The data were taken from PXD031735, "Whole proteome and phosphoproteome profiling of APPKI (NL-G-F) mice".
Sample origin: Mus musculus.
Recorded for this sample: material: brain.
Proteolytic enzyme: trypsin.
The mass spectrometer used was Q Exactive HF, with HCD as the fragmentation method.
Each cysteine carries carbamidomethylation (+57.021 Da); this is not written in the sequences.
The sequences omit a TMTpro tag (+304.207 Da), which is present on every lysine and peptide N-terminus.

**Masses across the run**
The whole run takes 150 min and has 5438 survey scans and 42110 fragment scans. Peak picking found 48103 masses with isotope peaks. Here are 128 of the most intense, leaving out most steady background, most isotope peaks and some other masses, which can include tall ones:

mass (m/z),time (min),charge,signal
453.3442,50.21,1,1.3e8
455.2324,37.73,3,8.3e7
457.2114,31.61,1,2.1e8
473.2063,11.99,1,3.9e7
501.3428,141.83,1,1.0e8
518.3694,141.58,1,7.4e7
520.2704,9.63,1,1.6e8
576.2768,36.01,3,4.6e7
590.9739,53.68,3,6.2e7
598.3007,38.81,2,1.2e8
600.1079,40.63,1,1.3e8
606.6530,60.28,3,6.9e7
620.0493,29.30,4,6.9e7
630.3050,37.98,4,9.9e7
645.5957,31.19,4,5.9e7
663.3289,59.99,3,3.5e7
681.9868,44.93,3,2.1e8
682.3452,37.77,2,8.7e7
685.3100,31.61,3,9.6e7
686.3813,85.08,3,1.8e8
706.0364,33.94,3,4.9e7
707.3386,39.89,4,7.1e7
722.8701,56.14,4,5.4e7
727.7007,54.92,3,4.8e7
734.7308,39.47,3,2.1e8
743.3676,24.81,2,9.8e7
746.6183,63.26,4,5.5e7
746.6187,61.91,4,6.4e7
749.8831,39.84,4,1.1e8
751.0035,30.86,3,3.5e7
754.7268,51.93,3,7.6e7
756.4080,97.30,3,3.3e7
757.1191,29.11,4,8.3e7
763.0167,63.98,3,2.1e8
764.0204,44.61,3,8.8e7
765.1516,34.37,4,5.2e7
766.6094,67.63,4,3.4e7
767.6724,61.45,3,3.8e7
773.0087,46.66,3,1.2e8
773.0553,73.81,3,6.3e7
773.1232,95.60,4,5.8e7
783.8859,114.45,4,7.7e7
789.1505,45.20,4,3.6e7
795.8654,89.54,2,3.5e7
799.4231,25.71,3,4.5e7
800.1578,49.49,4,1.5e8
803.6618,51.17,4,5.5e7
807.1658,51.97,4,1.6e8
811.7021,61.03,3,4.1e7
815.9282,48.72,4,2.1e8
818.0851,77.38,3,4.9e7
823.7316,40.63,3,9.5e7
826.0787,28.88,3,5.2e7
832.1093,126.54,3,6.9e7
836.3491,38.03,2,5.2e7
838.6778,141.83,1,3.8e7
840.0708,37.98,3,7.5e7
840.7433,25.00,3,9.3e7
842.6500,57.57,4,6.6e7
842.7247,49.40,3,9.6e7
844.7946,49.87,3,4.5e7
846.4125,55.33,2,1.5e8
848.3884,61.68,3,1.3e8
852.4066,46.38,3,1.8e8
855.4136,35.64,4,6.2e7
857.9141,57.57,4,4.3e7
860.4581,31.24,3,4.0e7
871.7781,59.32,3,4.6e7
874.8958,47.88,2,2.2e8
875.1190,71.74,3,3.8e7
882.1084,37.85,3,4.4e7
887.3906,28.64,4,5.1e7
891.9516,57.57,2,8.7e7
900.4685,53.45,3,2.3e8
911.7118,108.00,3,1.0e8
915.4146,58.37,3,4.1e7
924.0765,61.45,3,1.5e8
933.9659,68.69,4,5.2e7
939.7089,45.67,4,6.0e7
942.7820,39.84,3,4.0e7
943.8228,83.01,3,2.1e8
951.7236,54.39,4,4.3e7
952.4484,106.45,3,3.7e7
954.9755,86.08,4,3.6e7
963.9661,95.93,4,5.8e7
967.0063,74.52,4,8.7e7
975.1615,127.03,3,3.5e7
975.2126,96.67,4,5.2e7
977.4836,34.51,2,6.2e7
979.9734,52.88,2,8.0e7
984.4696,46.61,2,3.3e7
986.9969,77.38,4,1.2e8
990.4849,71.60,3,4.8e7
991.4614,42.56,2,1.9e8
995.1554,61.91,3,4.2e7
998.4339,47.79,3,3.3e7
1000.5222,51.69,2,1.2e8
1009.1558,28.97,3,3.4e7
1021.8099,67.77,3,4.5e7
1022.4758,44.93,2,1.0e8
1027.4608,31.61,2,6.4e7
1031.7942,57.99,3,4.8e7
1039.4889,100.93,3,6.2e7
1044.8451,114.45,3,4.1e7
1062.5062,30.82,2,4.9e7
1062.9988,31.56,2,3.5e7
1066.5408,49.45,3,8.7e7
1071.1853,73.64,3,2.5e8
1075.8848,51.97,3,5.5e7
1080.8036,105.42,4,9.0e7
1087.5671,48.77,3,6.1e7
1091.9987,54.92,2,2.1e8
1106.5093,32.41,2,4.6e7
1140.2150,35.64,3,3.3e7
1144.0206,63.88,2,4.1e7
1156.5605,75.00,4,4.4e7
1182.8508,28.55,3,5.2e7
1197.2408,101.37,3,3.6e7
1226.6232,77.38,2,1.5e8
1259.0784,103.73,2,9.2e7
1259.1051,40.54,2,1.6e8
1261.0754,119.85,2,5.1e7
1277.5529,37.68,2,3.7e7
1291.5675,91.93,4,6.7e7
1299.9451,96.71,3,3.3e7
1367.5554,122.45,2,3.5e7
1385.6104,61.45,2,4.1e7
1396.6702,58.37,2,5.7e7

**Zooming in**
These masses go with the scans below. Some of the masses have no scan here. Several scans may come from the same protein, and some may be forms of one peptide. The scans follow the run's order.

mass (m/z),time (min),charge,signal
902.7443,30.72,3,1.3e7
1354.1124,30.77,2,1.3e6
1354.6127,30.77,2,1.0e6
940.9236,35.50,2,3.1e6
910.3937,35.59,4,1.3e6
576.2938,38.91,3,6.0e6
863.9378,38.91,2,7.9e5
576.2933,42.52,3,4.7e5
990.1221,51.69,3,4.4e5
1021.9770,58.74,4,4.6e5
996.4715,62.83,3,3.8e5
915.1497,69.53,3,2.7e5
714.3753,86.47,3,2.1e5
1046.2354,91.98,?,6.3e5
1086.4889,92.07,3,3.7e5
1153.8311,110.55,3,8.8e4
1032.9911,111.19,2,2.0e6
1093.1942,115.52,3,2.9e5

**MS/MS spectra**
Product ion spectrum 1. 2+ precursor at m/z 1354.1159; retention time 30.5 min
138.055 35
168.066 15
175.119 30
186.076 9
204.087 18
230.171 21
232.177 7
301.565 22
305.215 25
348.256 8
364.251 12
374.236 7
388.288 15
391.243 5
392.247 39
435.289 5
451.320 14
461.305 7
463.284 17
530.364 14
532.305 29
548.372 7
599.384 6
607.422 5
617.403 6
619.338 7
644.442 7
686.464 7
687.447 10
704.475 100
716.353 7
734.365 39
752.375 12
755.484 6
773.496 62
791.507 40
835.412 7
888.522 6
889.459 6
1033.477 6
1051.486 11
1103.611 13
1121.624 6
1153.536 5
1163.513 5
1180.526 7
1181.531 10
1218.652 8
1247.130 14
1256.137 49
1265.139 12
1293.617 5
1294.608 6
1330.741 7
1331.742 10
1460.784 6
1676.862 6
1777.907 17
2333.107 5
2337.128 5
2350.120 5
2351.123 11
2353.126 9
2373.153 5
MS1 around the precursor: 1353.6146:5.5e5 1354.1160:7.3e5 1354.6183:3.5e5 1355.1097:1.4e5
Peak assignments:
704.475	y3
773.496	y4-H3PO4
392.247	b1
734.365	b5-H2O
175.119	y1
532.305	b3-H2O
305.215	intact tag
463.284	b2
530.364	PK internal
1103.611	y7-H3PO4
364.251	a1
752.375	b5
1051.486	b8-H3PO4
1181.531	b9-H3PO4 M+1
687.447	y3-NH3
1331.742	y9-H3PO4 M+1
835.412	b6-H3PO4
686.464	y3-H2O
619.338	b4-H2O
1180.526	b9-H3PO4
1330.741	y9-H3PO4
888.522	y5-H3PO4
607.422	y2
435.289	a2
1293.617	b10-H3PO4
Proposed peptide: SASSDT[Phospho]SEELNSQDS[Phospho]PKR via the M+1 peak (0.55) or SASSDTS[Phospho]EELNSQDS[Phospho]PKR via the M+1 peak (0.20) or SASS[Phospho]DTSEELNSQDS[Phospho]PKR via the M+1 peak (0.05) or SAS[Phospho]SDTSEELNSQDS[Phospho]PKR via the M+1 peak (0.05)
The fragments leave the site open.

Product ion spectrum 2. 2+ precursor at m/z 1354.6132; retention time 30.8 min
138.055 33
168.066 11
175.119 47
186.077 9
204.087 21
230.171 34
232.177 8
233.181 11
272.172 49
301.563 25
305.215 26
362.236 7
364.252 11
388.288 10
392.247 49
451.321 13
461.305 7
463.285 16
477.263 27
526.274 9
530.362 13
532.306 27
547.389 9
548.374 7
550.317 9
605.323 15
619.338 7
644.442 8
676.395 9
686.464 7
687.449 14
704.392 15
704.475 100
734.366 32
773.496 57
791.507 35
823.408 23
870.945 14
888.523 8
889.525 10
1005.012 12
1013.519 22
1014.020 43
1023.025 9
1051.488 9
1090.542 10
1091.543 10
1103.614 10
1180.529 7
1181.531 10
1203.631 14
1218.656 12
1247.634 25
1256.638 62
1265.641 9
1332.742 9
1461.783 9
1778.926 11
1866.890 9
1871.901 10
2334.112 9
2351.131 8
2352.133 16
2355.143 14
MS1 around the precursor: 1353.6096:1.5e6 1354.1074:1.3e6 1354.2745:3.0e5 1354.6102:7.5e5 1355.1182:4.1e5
Peak assignments:
704.475	y3
773.496	y4-H3PO4
392.247	b1
175.119	y1
734.366	b5-H3PO4
532.306	b3-H2O
305.215	intact tag
463.285	b2
687.449	y3-NH3
364.252	a1
1103.614	y7-H3PO4
1181.531	b9-H3PO4 M+1
889.525	y5-H3PO4 M+1
1051.488	b8-H3PO4
550.317	b3
888.523	y5-H3PO4
1180.529	b9-H3PO4
619.338	b4-H3PO4
686.464	y3-H2O
Proposed peptide: SASS[Phospho]DTSEELNSQDS[Phospho]PKR via the M+2 peak (0.65) or SASSDT[Phospho]SEELNSQDS[Phospho]PKR via the M+2 peak (0.10) or SASS[Phospho]DTSEELNS[Phospho]QDSPKR via the M+2 peak (0.05)
The fragments leave the site open.

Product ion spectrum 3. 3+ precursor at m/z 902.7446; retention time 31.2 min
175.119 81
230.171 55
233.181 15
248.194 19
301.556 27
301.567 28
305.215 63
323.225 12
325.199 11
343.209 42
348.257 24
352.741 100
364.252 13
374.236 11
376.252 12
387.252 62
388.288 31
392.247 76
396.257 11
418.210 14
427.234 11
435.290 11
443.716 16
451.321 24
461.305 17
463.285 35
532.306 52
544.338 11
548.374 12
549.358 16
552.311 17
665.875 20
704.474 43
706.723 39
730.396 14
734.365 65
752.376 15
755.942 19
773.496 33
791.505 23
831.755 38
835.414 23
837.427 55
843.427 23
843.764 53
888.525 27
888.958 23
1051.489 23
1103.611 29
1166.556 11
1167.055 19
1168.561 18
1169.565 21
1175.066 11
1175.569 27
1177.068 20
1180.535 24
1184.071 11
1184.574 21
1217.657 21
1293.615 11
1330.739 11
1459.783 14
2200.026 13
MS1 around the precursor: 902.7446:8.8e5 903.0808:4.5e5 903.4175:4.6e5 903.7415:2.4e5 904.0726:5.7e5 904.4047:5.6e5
Peak assignments:
352.741	y3++
175.119	y1
392.247	b1
734.365	b5-H3PO4
305.215	intact tag
387.252	y4-H3PO4++
532.306	b3-H3PO4
704.474	y3
463.285	b2
773.496	y4-H3PO4
1103.611	y7-H3PO4
888.525	y5-H3PO4
1180.535	b9-H3PO4
1051.489	b8-H3PO4
835.414	b6-H3PO4
888.958	y13-H3PO4++
1184.574	y7-NH3
1217.657	y8-H3PO4
665.875	y9-H3PO4++
552.311	y7-H3PO4++
1459.783	y10-H3PO4
730.396	y10-H3PO4++
364.252	a1
1293.615	b10-H3PO4
427.234	y4-H2O++
435.290	a2
1330.739	y9-H3PO4
Proposed peptide: SAS[Phospho]SDTSEELNSQDS[Phospho]PKR (0.60) or SASS[Phospho]DTSEELNSQDS[Phospho]PKR (0.20) or SASSDT[Phospho]SEELNSQDS[Phospho]PKR (0.15)
The fragments leave the site open.

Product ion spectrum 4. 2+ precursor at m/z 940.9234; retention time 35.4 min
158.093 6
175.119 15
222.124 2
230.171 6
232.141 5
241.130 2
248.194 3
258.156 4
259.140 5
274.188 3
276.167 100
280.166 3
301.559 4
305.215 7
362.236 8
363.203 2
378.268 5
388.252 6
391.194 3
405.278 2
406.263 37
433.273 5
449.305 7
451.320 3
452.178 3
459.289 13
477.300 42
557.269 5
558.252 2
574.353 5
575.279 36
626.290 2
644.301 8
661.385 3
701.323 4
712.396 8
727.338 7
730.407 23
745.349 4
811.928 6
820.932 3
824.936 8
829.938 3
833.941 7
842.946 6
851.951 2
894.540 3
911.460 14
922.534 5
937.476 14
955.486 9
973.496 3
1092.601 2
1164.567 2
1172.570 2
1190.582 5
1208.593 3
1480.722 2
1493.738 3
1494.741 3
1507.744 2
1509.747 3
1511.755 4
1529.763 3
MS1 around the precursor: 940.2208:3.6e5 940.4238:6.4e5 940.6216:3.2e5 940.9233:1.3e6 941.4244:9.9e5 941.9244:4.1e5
Peak assignments:
276.167	y2
477.300	b2
406.263	b1
575.279	y5
730.407	b5-H3PO4
175.119	y1
459.289	b2-H2O
955.486	y9-H3PO4
644.301	y6-H3PO4
305.215	intact tag
449.305	a2
158.093	y1-NH3
378.268	a1
557.269	y5-H2O
259.140	y2-NH3
574.353	b3
258.156	y2-H2O
745.349	y7-H3PO4
661.385	b4
1208.593	b9-H3PO4
391.194	y3
558.252	y5-NH3
Proposed peptide: TAPSS[Phospho]PLTS[Phospho]PSDTR (0.98)

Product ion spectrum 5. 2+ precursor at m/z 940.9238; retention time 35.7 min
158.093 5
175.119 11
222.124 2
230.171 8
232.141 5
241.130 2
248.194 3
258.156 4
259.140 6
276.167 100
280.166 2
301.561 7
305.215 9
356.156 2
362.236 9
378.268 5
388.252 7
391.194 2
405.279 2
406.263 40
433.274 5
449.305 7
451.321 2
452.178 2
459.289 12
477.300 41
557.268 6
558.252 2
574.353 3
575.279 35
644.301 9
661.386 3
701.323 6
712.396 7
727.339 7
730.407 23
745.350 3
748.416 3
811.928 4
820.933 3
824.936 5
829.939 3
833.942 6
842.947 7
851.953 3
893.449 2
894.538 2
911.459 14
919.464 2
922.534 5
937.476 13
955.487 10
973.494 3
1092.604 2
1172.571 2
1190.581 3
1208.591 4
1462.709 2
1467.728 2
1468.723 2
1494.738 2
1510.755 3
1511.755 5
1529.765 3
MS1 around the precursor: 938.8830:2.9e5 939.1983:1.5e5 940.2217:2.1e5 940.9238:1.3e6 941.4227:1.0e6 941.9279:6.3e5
Same precursor as scan 4 and at about the same time. The peaks in common include scan 4's b1, b2, b3, b4, y1, y2, y3 and y5.
Peak assignments:
276.167	y2
477.300	b2
406.263	b1
575.279	y5
730.407	b5-H3PO4
459.289	b2-H2O
175.119	y1
955.487	y9-H3PO4
305.215	intact tag
644.301	y6-H3PO4
449.305	a2
259.140	y2-NH3
557.268	y5-H2O
378.268	a1
158.093	y1-NH3
258.156	y2-H2O
1208.591	b9-H3PO4
661.386	b4
574.353	b3
745.350	y7-H3PO4
391.194	y3
558.252	y5-NH3
Proposed peptide: TAPSS[Phospho]PLTS[Phospho]PSDTR (0.95)

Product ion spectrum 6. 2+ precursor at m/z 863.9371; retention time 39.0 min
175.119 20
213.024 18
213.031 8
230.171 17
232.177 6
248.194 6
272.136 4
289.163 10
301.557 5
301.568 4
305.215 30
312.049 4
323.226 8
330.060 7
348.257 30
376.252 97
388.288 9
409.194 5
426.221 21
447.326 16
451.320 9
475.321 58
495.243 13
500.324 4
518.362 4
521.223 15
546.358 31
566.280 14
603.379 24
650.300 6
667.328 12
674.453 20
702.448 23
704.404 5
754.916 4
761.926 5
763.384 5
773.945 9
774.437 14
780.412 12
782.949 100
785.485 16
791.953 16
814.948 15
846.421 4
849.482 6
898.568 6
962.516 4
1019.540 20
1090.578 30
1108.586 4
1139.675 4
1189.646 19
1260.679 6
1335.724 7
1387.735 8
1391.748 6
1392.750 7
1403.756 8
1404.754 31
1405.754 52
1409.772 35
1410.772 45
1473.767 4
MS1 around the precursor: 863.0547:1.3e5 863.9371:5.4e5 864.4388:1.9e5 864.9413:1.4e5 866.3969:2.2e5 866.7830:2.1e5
Peak assignments:
376.252	b1
475.321	b2
546.358	b3
348.257	a1
305.215	intact tag
603.379	b4
702.448	b5
426.221	y3
175.119	y1
674.453	a5
447.326	a2
785.485	b6-CH4SO
814.948	prec-H3PO4++
566.280	y5-H3PO4
495.243	y4-H3PO4
667.328	y6-H3PO4
780.412	y7-H3PO4
289.163	y2
849.482	b6
898.568	b7-CH4SO
409.194	y3-NH3
518.362	a3
272.136	y2-NH3
Proposed peptide: AVAGVM[Oxidation]ITAS[Phospho]HNR (0.98)

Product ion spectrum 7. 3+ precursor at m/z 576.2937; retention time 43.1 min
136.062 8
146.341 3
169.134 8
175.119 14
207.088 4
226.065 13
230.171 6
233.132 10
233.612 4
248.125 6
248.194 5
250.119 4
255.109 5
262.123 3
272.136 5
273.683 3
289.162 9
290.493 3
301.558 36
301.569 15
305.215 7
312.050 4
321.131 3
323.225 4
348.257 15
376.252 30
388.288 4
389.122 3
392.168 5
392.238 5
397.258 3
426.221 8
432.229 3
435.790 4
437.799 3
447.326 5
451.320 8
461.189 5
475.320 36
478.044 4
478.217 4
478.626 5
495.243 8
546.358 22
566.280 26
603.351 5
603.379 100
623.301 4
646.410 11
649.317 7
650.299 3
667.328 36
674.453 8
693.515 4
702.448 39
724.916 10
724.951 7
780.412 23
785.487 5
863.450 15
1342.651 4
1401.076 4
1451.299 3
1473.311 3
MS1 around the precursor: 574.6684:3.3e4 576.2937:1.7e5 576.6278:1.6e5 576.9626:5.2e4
Same neutral mass as scan 6, in a different charge state, but 4 min later. Shared peaks include that scan's b1, b2, b3, b4, b5, y1, y2 and y3.
Peak assignments:
603.379	b4
702.448	b5
475.320	b2
667.328	y6-H3PO4
376.252	b1
566.280	y5-H3PO4
780.412	y7-H3PO4
546.358	b3
348.257	a1
175.119	y1
289.162	y2
495.243	y4-H3PO4
674.453	a5
426.221	y3
305.215	intact tag
248.125	y4-H3PO4++
785.487	b6-CH4SO
447.326	a2
272.136	y2-NH3
Proposed peptide: AVAGVM[Oxidation]ITAS[Phospho]HNR (0.99)

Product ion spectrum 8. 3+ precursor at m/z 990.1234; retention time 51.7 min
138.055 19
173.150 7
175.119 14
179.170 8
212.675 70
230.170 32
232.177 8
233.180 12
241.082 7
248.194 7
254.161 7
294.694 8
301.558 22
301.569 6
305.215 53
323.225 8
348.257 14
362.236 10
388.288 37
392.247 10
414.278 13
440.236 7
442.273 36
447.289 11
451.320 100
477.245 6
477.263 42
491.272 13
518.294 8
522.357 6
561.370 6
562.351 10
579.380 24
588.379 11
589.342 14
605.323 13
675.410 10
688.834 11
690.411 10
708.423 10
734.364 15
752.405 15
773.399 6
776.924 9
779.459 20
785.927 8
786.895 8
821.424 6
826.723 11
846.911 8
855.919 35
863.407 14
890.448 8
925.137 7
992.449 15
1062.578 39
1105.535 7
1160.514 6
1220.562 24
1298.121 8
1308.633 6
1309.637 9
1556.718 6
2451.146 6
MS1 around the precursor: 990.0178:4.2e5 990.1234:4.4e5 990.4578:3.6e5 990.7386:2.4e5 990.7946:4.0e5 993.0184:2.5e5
Peak assignments:
451.320	y1
305.215	intact tag
477.263	b2
1062.578	y7
1220.562	b8
579.380	y2
779.459	y4
734.364	b4
992.449	b6
863.407	b5
605.323	b3
688.834	b9++
362.236	b1
562.351	y2-NH3
708.423	y3
690.411	y3-H2O
786.895	b11++
1105.535	b7
561.370	y2-H2O
Proposed peptide: GDQEEELDRPVS[Phospho]S[Phospho]PGEAEQK (0.99)

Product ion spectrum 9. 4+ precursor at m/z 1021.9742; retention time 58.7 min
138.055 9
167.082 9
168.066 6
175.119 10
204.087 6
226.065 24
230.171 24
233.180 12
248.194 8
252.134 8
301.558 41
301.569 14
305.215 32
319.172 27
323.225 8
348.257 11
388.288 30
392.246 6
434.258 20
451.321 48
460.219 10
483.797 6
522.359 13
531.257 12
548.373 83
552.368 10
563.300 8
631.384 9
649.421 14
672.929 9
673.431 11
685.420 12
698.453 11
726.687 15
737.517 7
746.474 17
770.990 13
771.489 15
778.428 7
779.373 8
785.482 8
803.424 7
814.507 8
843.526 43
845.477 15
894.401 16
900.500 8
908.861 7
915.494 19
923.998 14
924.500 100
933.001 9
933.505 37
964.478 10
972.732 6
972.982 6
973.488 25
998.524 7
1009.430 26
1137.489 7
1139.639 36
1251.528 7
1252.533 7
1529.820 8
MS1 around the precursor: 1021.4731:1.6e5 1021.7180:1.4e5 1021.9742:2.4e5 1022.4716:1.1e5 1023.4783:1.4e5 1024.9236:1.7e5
Peak assignments:
548.373	y2
451.321	y1
843.526	y5
305.215	intact tag
1009.430	b6
434.258	b1
746.474	y4
894.401	b5
771.489	y9-H3PO4++ M+1
649.421	y3
770.990	y9-H3PO4++
673.431	y7-H3PO4++ M+1
672.929	y7-H3PO4++
563.300	b2
779.373	b4
814.507	y10-H3PO4++
908.861	b13-H3PO4++
1252.533	b8 M+1
1251.528	b8
1137.489	b7
Proposed peptide: EESEDDQNHS[Phospho]DEDNTEVSPVKS[Phospho]PPTPK via the M+2 peak (0.85) or EESEDDQNHSDEDNT[Phospho]EVSPVKS[Phospho]PPTPK via the M+2 peak (0.05)
The fragments leave the site open.

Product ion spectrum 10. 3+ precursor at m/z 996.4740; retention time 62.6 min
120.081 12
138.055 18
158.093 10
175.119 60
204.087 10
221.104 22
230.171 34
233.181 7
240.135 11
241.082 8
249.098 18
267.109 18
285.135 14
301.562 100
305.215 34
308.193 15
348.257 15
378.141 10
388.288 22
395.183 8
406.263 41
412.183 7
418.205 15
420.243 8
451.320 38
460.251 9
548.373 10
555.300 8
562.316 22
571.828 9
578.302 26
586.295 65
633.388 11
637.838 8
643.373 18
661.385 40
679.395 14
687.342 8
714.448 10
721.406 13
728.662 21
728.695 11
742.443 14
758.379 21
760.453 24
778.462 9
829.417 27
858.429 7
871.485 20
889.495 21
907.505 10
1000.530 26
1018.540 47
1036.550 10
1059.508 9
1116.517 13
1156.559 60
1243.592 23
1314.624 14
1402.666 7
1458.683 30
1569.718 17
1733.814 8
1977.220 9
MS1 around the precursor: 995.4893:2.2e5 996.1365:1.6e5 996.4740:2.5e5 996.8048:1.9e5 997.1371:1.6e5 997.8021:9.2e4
Peak assignments:
586.295	y6
175.119	y1
1156.559	y12
1018.540	b7-H3PO4
406.263	b1
661.385	b4-H3PO4
305.215	intact tag
1458.683	y16
829.417	y9
578.302	b8-H3PO4++
760.453	b5-H3PO4
1243.592	y13
562.316	b3-H3PO4
758.379	y8
889.495	b6-H3PO4
267.109	EH internal
249.098	EH-H2O internal
1569.718	y17-NH3
418.205	y4
1314.624	y14
285.135	y6-NH3++
1116.517	b7
120.081	Imm-F
240.135	PAA internal
158.093	y1-NH3
1059.508	y11
687.342	y7
1733.814	y18
412.183	PAAGD internal
858.429	b5
Proposed peptide: TSS[Phospho]VVEEHFQGSASPTEAATPAAGDR via the M+1 peak (0.70) or TS[Phospho]SVVEEHFQGSASPTEAATPAAGDR via the M+1 peak (0.20)
The fragments leave the site open.

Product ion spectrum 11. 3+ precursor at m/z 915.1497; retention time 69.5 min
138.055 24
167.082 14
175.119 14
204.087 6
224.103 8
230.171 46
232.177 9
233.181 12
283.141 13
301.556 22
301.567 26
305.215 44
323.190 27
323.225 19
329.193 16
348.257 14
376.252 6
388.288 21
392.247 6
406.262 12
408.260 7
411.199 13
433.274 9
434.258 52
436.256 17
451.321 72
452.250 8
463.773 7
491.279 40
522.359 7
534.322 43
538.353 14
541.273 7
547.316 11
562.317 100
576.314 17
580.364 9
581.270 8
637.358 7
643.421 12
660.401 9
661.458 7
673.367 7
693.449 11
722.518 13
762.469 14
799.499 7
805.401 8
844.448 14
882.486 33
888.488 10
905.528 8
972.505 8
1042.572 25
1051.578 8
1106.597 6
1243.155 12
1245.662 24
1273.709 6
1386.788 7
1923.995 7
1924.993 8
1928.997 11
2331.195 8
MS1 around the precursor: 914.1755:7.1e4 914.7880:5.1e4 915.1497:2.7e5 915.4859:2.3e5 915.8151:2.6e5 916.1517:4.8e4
Peak assignments:
562.317	b3
451.321	y1
434.258	b1
305.215	intact tag
534.322	a3
491.279	b2
882.486	prec-H3PO4+++
1042.572	y16-H3PO4++
844.448	b6
762.469	y4-H3PO4
411.199	PGQQ internal
283.141	PGQ internal
406.262	a1
693.449	y3
580.364	y2
972.505	b7
1386.788	y9-H3PO4
637.358	y8-H3PO4++
1273.709	y8-H3PO4
1106.597	y18-H3PO4++
Proposed peptide: EGAPGQQSTVLPREES[Phospho]LEK (0.90)

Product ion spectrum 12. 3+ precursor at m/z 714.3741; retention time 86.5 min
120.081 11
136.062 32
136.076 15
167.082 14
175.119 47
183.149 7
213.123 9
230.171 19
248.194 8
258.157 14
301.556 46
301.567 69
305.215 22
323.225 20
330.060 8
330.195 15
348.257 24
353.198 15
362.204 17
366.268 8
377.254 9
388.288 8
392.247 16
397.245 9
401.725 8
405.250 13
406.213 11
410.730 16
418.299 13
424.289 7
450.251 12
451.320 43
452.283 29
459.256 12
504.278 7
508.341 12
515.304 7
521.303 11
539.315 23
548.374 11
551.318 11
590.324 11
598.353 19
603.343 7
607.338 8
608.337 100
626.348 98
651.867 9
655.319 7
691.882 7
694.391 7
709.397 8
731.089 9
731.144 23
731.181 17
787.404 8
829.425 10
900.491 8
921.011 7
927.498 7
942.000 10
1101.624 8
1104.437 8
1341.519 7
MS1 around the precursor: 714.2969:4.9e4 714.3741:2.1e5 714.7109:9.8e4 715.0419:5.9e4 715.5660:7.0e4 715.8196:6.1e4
Peak assignments:
608.337	b3-H2O
626.348	b3
175.119	y1
452.283	b1
539.315	b2
305.215	intact tag
598.353	a3
258.157	y4++
405.250	PPPL internal
521.303	b2-H2O
120.081	Imm-F
829.425	y8-H3PO4
1101.624	b8
709.397	y14-H3PO4++
424.289	a1
515.304	y4
Proposed peptide: FSSPPPLAIGTSS[Phospho]PSRR (0.70) or FSSPPPLAIGTS[Phospho]SPSRR (0.15) or FSSPPPLAIGT[Phospho]SSPSRR (0.05)
The fragments leave the site open.

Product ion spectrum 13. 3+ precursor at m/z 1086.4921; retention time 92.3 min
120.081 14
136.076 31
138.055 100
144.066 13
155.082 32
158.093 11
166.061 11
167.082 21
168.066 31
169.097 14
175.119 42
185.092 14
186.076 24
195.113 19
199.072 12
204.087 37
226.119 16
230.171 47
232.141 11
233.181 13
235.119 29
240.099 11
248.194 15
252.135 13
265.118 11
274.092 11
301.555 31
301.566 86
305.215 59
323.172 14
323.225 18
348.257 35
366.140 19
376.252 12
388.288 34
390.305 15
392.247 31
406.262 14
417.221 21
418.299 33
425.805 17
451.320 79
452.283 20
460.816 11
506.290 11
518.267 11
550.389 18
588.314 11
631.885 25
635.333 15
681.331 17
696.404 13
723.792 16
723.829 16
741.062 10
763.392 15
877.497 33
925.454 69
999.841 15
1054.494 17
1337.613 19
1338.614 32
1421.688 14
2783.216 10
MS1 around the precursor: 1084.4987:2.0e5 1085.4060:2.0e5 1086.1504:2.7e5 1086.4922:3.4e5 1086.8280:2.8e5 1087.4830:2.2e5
Peak assignments:
925.454	y8
305.215	intact tag
175.119	y1
418.299	b1
1338.614	y12 M+1
136.076	Imm-Y
631.885	b6-H3PO4++
417.221	y4
1337.613	y12
681.331	y6
425.805	b2++
1054.494	y9
390.305	a1
120.081	Imm-F
696.404	b7-H3PO4++
518.267	y5
158.093	y1-NH3
232.141	y2
Proposed peptide: LKS[Phospho]VEDEM[Oxidation]DS[Phospho]PGEEPFYTGQGR via the M+2 peak (0.99)

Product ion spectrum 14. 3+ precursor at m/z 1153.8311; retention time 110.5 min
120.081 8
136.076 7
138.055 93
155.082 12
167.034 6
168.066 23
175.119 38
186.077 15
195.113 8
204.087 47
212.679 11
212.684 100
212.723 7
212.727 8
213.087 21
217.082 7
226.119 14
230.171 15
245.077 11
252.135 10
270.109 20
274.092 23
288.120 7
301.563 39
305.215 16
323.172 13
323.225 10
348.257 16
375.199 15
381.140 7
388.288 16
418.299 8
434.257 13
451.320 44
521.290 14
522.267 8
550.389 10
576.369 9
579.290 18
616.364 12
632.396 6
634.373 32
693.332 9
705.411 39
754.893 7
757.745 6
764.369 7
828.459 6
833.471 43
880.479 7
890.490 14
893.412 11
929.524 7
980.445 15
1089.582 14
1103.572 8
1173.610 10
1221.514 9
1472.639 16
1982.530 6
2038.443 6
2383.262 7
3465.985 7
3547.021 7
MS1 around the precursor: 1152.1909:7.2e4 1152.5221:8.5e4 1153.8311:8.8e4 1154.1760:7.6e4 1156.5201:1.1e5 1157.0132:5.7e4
Peak assignments:
833.471	b5
705.411	b4
175.119	y1
634.373	b3
270.109	GPD internal
579.290	y5
305.215	intact tag
375.199	y3
980.445	y9
890.490	b6
521.290	b2
434.257	b1
616.364	b3-H2O
893.412	y8
1173.610	b9
693.332	y6
1221.514	y12-H3PO4
522.267	y4
120.081	Imm-F
764.369	y7
288.120	SEA internal
Proposed peptide: ESLAQGPDAAT[Phospho]ADELSSLGS[Phospho]DSEANGFAER (0.25) or ESLAQGPDAATADELS[Phospho]SLGS[Phospho]DSEANGFAER (0.25) or ESLAQGPDAATADELSS[Phospho]LGS[Phospho]DSEANGFAER (0.25) or ESLAQGPDAAT[Phospho]ADELS[Phospho]SLGSDSEANGFAER (0.05)
The fragments leave the site open.

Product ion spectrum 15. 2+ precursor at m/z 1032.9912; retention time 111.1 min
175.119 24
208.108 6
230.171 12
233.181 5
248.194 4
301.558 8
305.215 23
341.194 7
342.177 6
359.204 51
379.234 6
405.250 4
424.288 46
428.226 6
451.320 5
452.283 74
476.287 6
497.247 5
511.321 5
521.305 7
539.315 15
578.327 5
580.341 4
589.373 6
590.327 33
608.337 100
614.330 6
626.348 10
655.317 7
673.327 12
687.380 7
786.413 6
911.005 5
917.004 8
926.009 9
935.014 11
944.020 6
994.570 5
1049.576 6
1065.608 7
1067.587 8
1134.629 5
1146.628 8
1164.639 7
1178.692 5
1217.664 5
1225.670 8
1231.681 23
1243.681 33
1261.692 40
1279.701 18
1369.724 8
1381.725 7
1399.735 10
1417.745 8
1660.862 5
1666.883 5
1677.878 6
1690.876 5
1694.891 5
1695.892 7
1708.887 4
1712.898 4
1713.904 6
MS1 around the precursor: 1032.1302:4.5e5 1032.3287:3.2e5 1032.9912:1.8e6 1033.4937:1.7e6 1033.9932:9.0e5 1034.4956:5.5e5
Peak assignments:
608.337	b3-H3PO4
452.283	b1
359.204	y3
424.288	a1
1261.692	y13-H3PO4
175.119	y1
305.215	intact tag
539.315	b2
673.327	y7-H3PO4
1067.587	y11-H3PO4
1164.639	y12-H3PO4
521.305	b2-H2O
341.194	y3-H2O
428.226	y4-H3PO4
342.177	y3-NH3
476.287	PPPLA internal
379.234	PPLA internal
786.413	y8-H3PO4
589.373	PPPLAI internal
511.321	a2
405.250	PPPL internal
Proposed peptide: FSS[Phospho]PPPLAIGTSS[Phospho]PSR (0.95)

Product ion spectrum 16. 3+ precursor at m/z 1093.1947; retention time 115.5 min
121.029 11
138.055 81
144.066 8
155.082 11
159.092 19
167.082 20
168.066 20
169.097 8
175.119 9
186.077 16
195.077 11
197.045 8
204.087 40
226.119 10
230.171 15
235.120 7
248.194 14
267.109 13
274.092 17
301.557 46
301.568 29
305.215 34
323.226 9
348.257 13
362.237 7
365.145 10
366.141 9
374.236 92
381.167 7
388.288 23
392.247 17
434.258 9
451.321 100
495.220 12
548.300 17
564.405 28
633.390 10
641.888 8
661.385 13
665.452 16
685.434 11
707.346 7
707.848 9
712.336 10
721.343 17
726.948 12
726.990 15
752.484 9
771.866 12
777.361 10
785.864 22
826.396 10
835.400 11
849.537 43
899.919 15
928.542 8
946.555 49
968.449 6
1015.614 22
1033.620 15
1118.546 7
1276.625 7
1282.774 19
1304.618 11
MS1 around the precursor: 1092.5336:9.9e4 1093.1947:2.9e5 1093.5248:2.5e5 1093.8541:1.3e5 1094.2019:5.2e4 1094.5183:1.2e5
Peak assignments:
451.321	y1
849.537	y5
305.215	intact tag
564.405	y2
1015.614	y7-H3PO4
785.864	b13-H3PO4++
1282.774	y10-H3PO4
159.092	Imm-W
392.247	b1
721.343	b12-H3PO4++
665.452	y3
899.919	b15-H3PO4++
495.220	HEVE internal
835.400	b14-H3PO4++
1304.618	b11-H3PO4
752.484	y4
641.888	y10-H3PO4++
1118.546	b10-H3PO4
381.167	GWH internal
Proposed peptide: SPGS[Phospho]GSQSSGWHEVEPGLPS[Phospho]PSTLK via the M+1 peak (0.35) or S[Phospho]PGSGSQSSGWHEVEPGLPS[Phospho]PSTLK via the M+1 peak (0.25) or SPGSGS[Phospho]QSSGWHEVEPGLPS[Phospho]PSTLK via the M+1 peak (0.20) or SPGSGSQS[Phospho]SGWHEVEPGLPS[Phospho]PSTLK via the M+1 peak (0.10)
The fragments leave the site open.

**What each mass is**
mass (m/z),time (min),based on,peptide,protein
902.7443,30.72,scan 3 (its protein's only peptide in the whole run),SAS[Phospho]SDTSEELNSQDS[Phospho]PKR (site uncertain),Nherf1 (rests on one peptide)
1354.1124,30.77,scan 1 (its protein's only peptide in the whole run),SASSDT[Phospho]SEELNSQDS[Phospho]PKR via the M+1 peak (site uncertain),Nherf1 (rests on one peptide)
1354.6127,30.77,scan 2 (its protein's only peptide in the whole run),SASS[Phospho]DTSEELNSQDS[Phospho]PKR via the M+2 peak (uncertain),"Nherf1, if the peptide is right (rests on one peptide)"
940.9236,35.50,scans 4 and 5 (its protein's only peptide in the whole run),TAPSS[Phospho]PLTS[Phospho]PSDTR,Tex2 (rests on one peptide)
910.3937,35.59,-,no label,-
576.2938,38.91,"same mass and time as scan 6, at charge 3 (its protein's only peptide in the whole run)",AVAGVM[Oxidation]ITAS[Phospho]HNR,Pgm2l1 (rests on one peptide)
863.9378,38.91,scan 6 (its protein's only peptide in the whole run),AVAGVM[Oxidation]ITAS[Phospho]HNR,Pgm2l1 (rests on one peptide)
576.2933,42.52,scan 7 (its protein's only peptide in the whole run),AVAGVM[Oxidation]ITAS[Phospho]HNR,Pgm2l1 (rests on one peptide)
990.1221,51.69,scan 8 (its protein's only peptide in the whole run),GDQEEELDRPVS[Phospho]S[Phospho]PGEAEQK,Zzef1 (rests on one peptide)
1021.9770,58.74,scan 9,EESEDDQNHS[Phospho]DEDNTEVSPVKS[Phospho]PPTPK via the M+2 peak (site uncertain),Rasgrf1
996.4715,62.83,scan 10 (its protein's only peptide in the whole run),TSS[Phospho]VVEEHFQGSASPTEAATPAAGDR via the M+1 peak (site uncertain),Zzef1 (rests on one peptide)
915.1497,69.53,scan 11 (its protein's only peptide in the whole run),EGAPGQQSTVLPREES[Phospho]LEK,Map7d2 (rests on one peptide)
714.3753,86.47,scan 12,FSSPPPLAIGTSS[Phospho]PSRR (site uncertain),Rasgrf1
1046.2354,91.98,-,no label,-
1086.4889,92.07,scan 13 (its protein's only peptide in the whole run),LKS[Phospho]VEDEM[Oxidation]DS[Phospho]PGEEPFYTGQGR via the M+2 peak,Nfia (rests on one peptide)
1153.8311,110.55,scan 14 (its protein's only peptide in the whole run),ESLAQGPDAAT[Phospho]ADELSSLGS[Phospho]DSEANGFAER (site uncertain),Tbc1d10a (rests on one peptide)
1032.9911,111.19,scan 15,FSS[Phospho]PPPLAIGTSS[Phospho]PSR,Rasgrf1
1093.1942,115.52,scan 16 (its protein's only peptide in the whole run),SPGS[Phospho]GSQSSGWHEVEPGLPS[Phospho]PSTLK via the M+1 peak (site uncertain),Nfia (rests on one peptide)

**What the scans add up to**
- Scans 8 and 10: 2 peptides of Zinc finger ZZ-type and EF-hand domain-containing protein 1 (Zzef1, Q5SSH7). These scans cover residues 1462-1487 and 2395-2414 of its 2924 residues.
- Scans 9, 12 and 15: 3 peptides of Ras-specific guanine nucleotide-releasing factor 1 (Rasgrf1, P27671). These scans cover residues 725-741 and 828-854 of its 1262 residues.
- Scans 13 and 16: 2 peptides of Nuclear factor 1 A-type (Nfia, Q02780). These scans cover residues 301-347 of its 532 residues.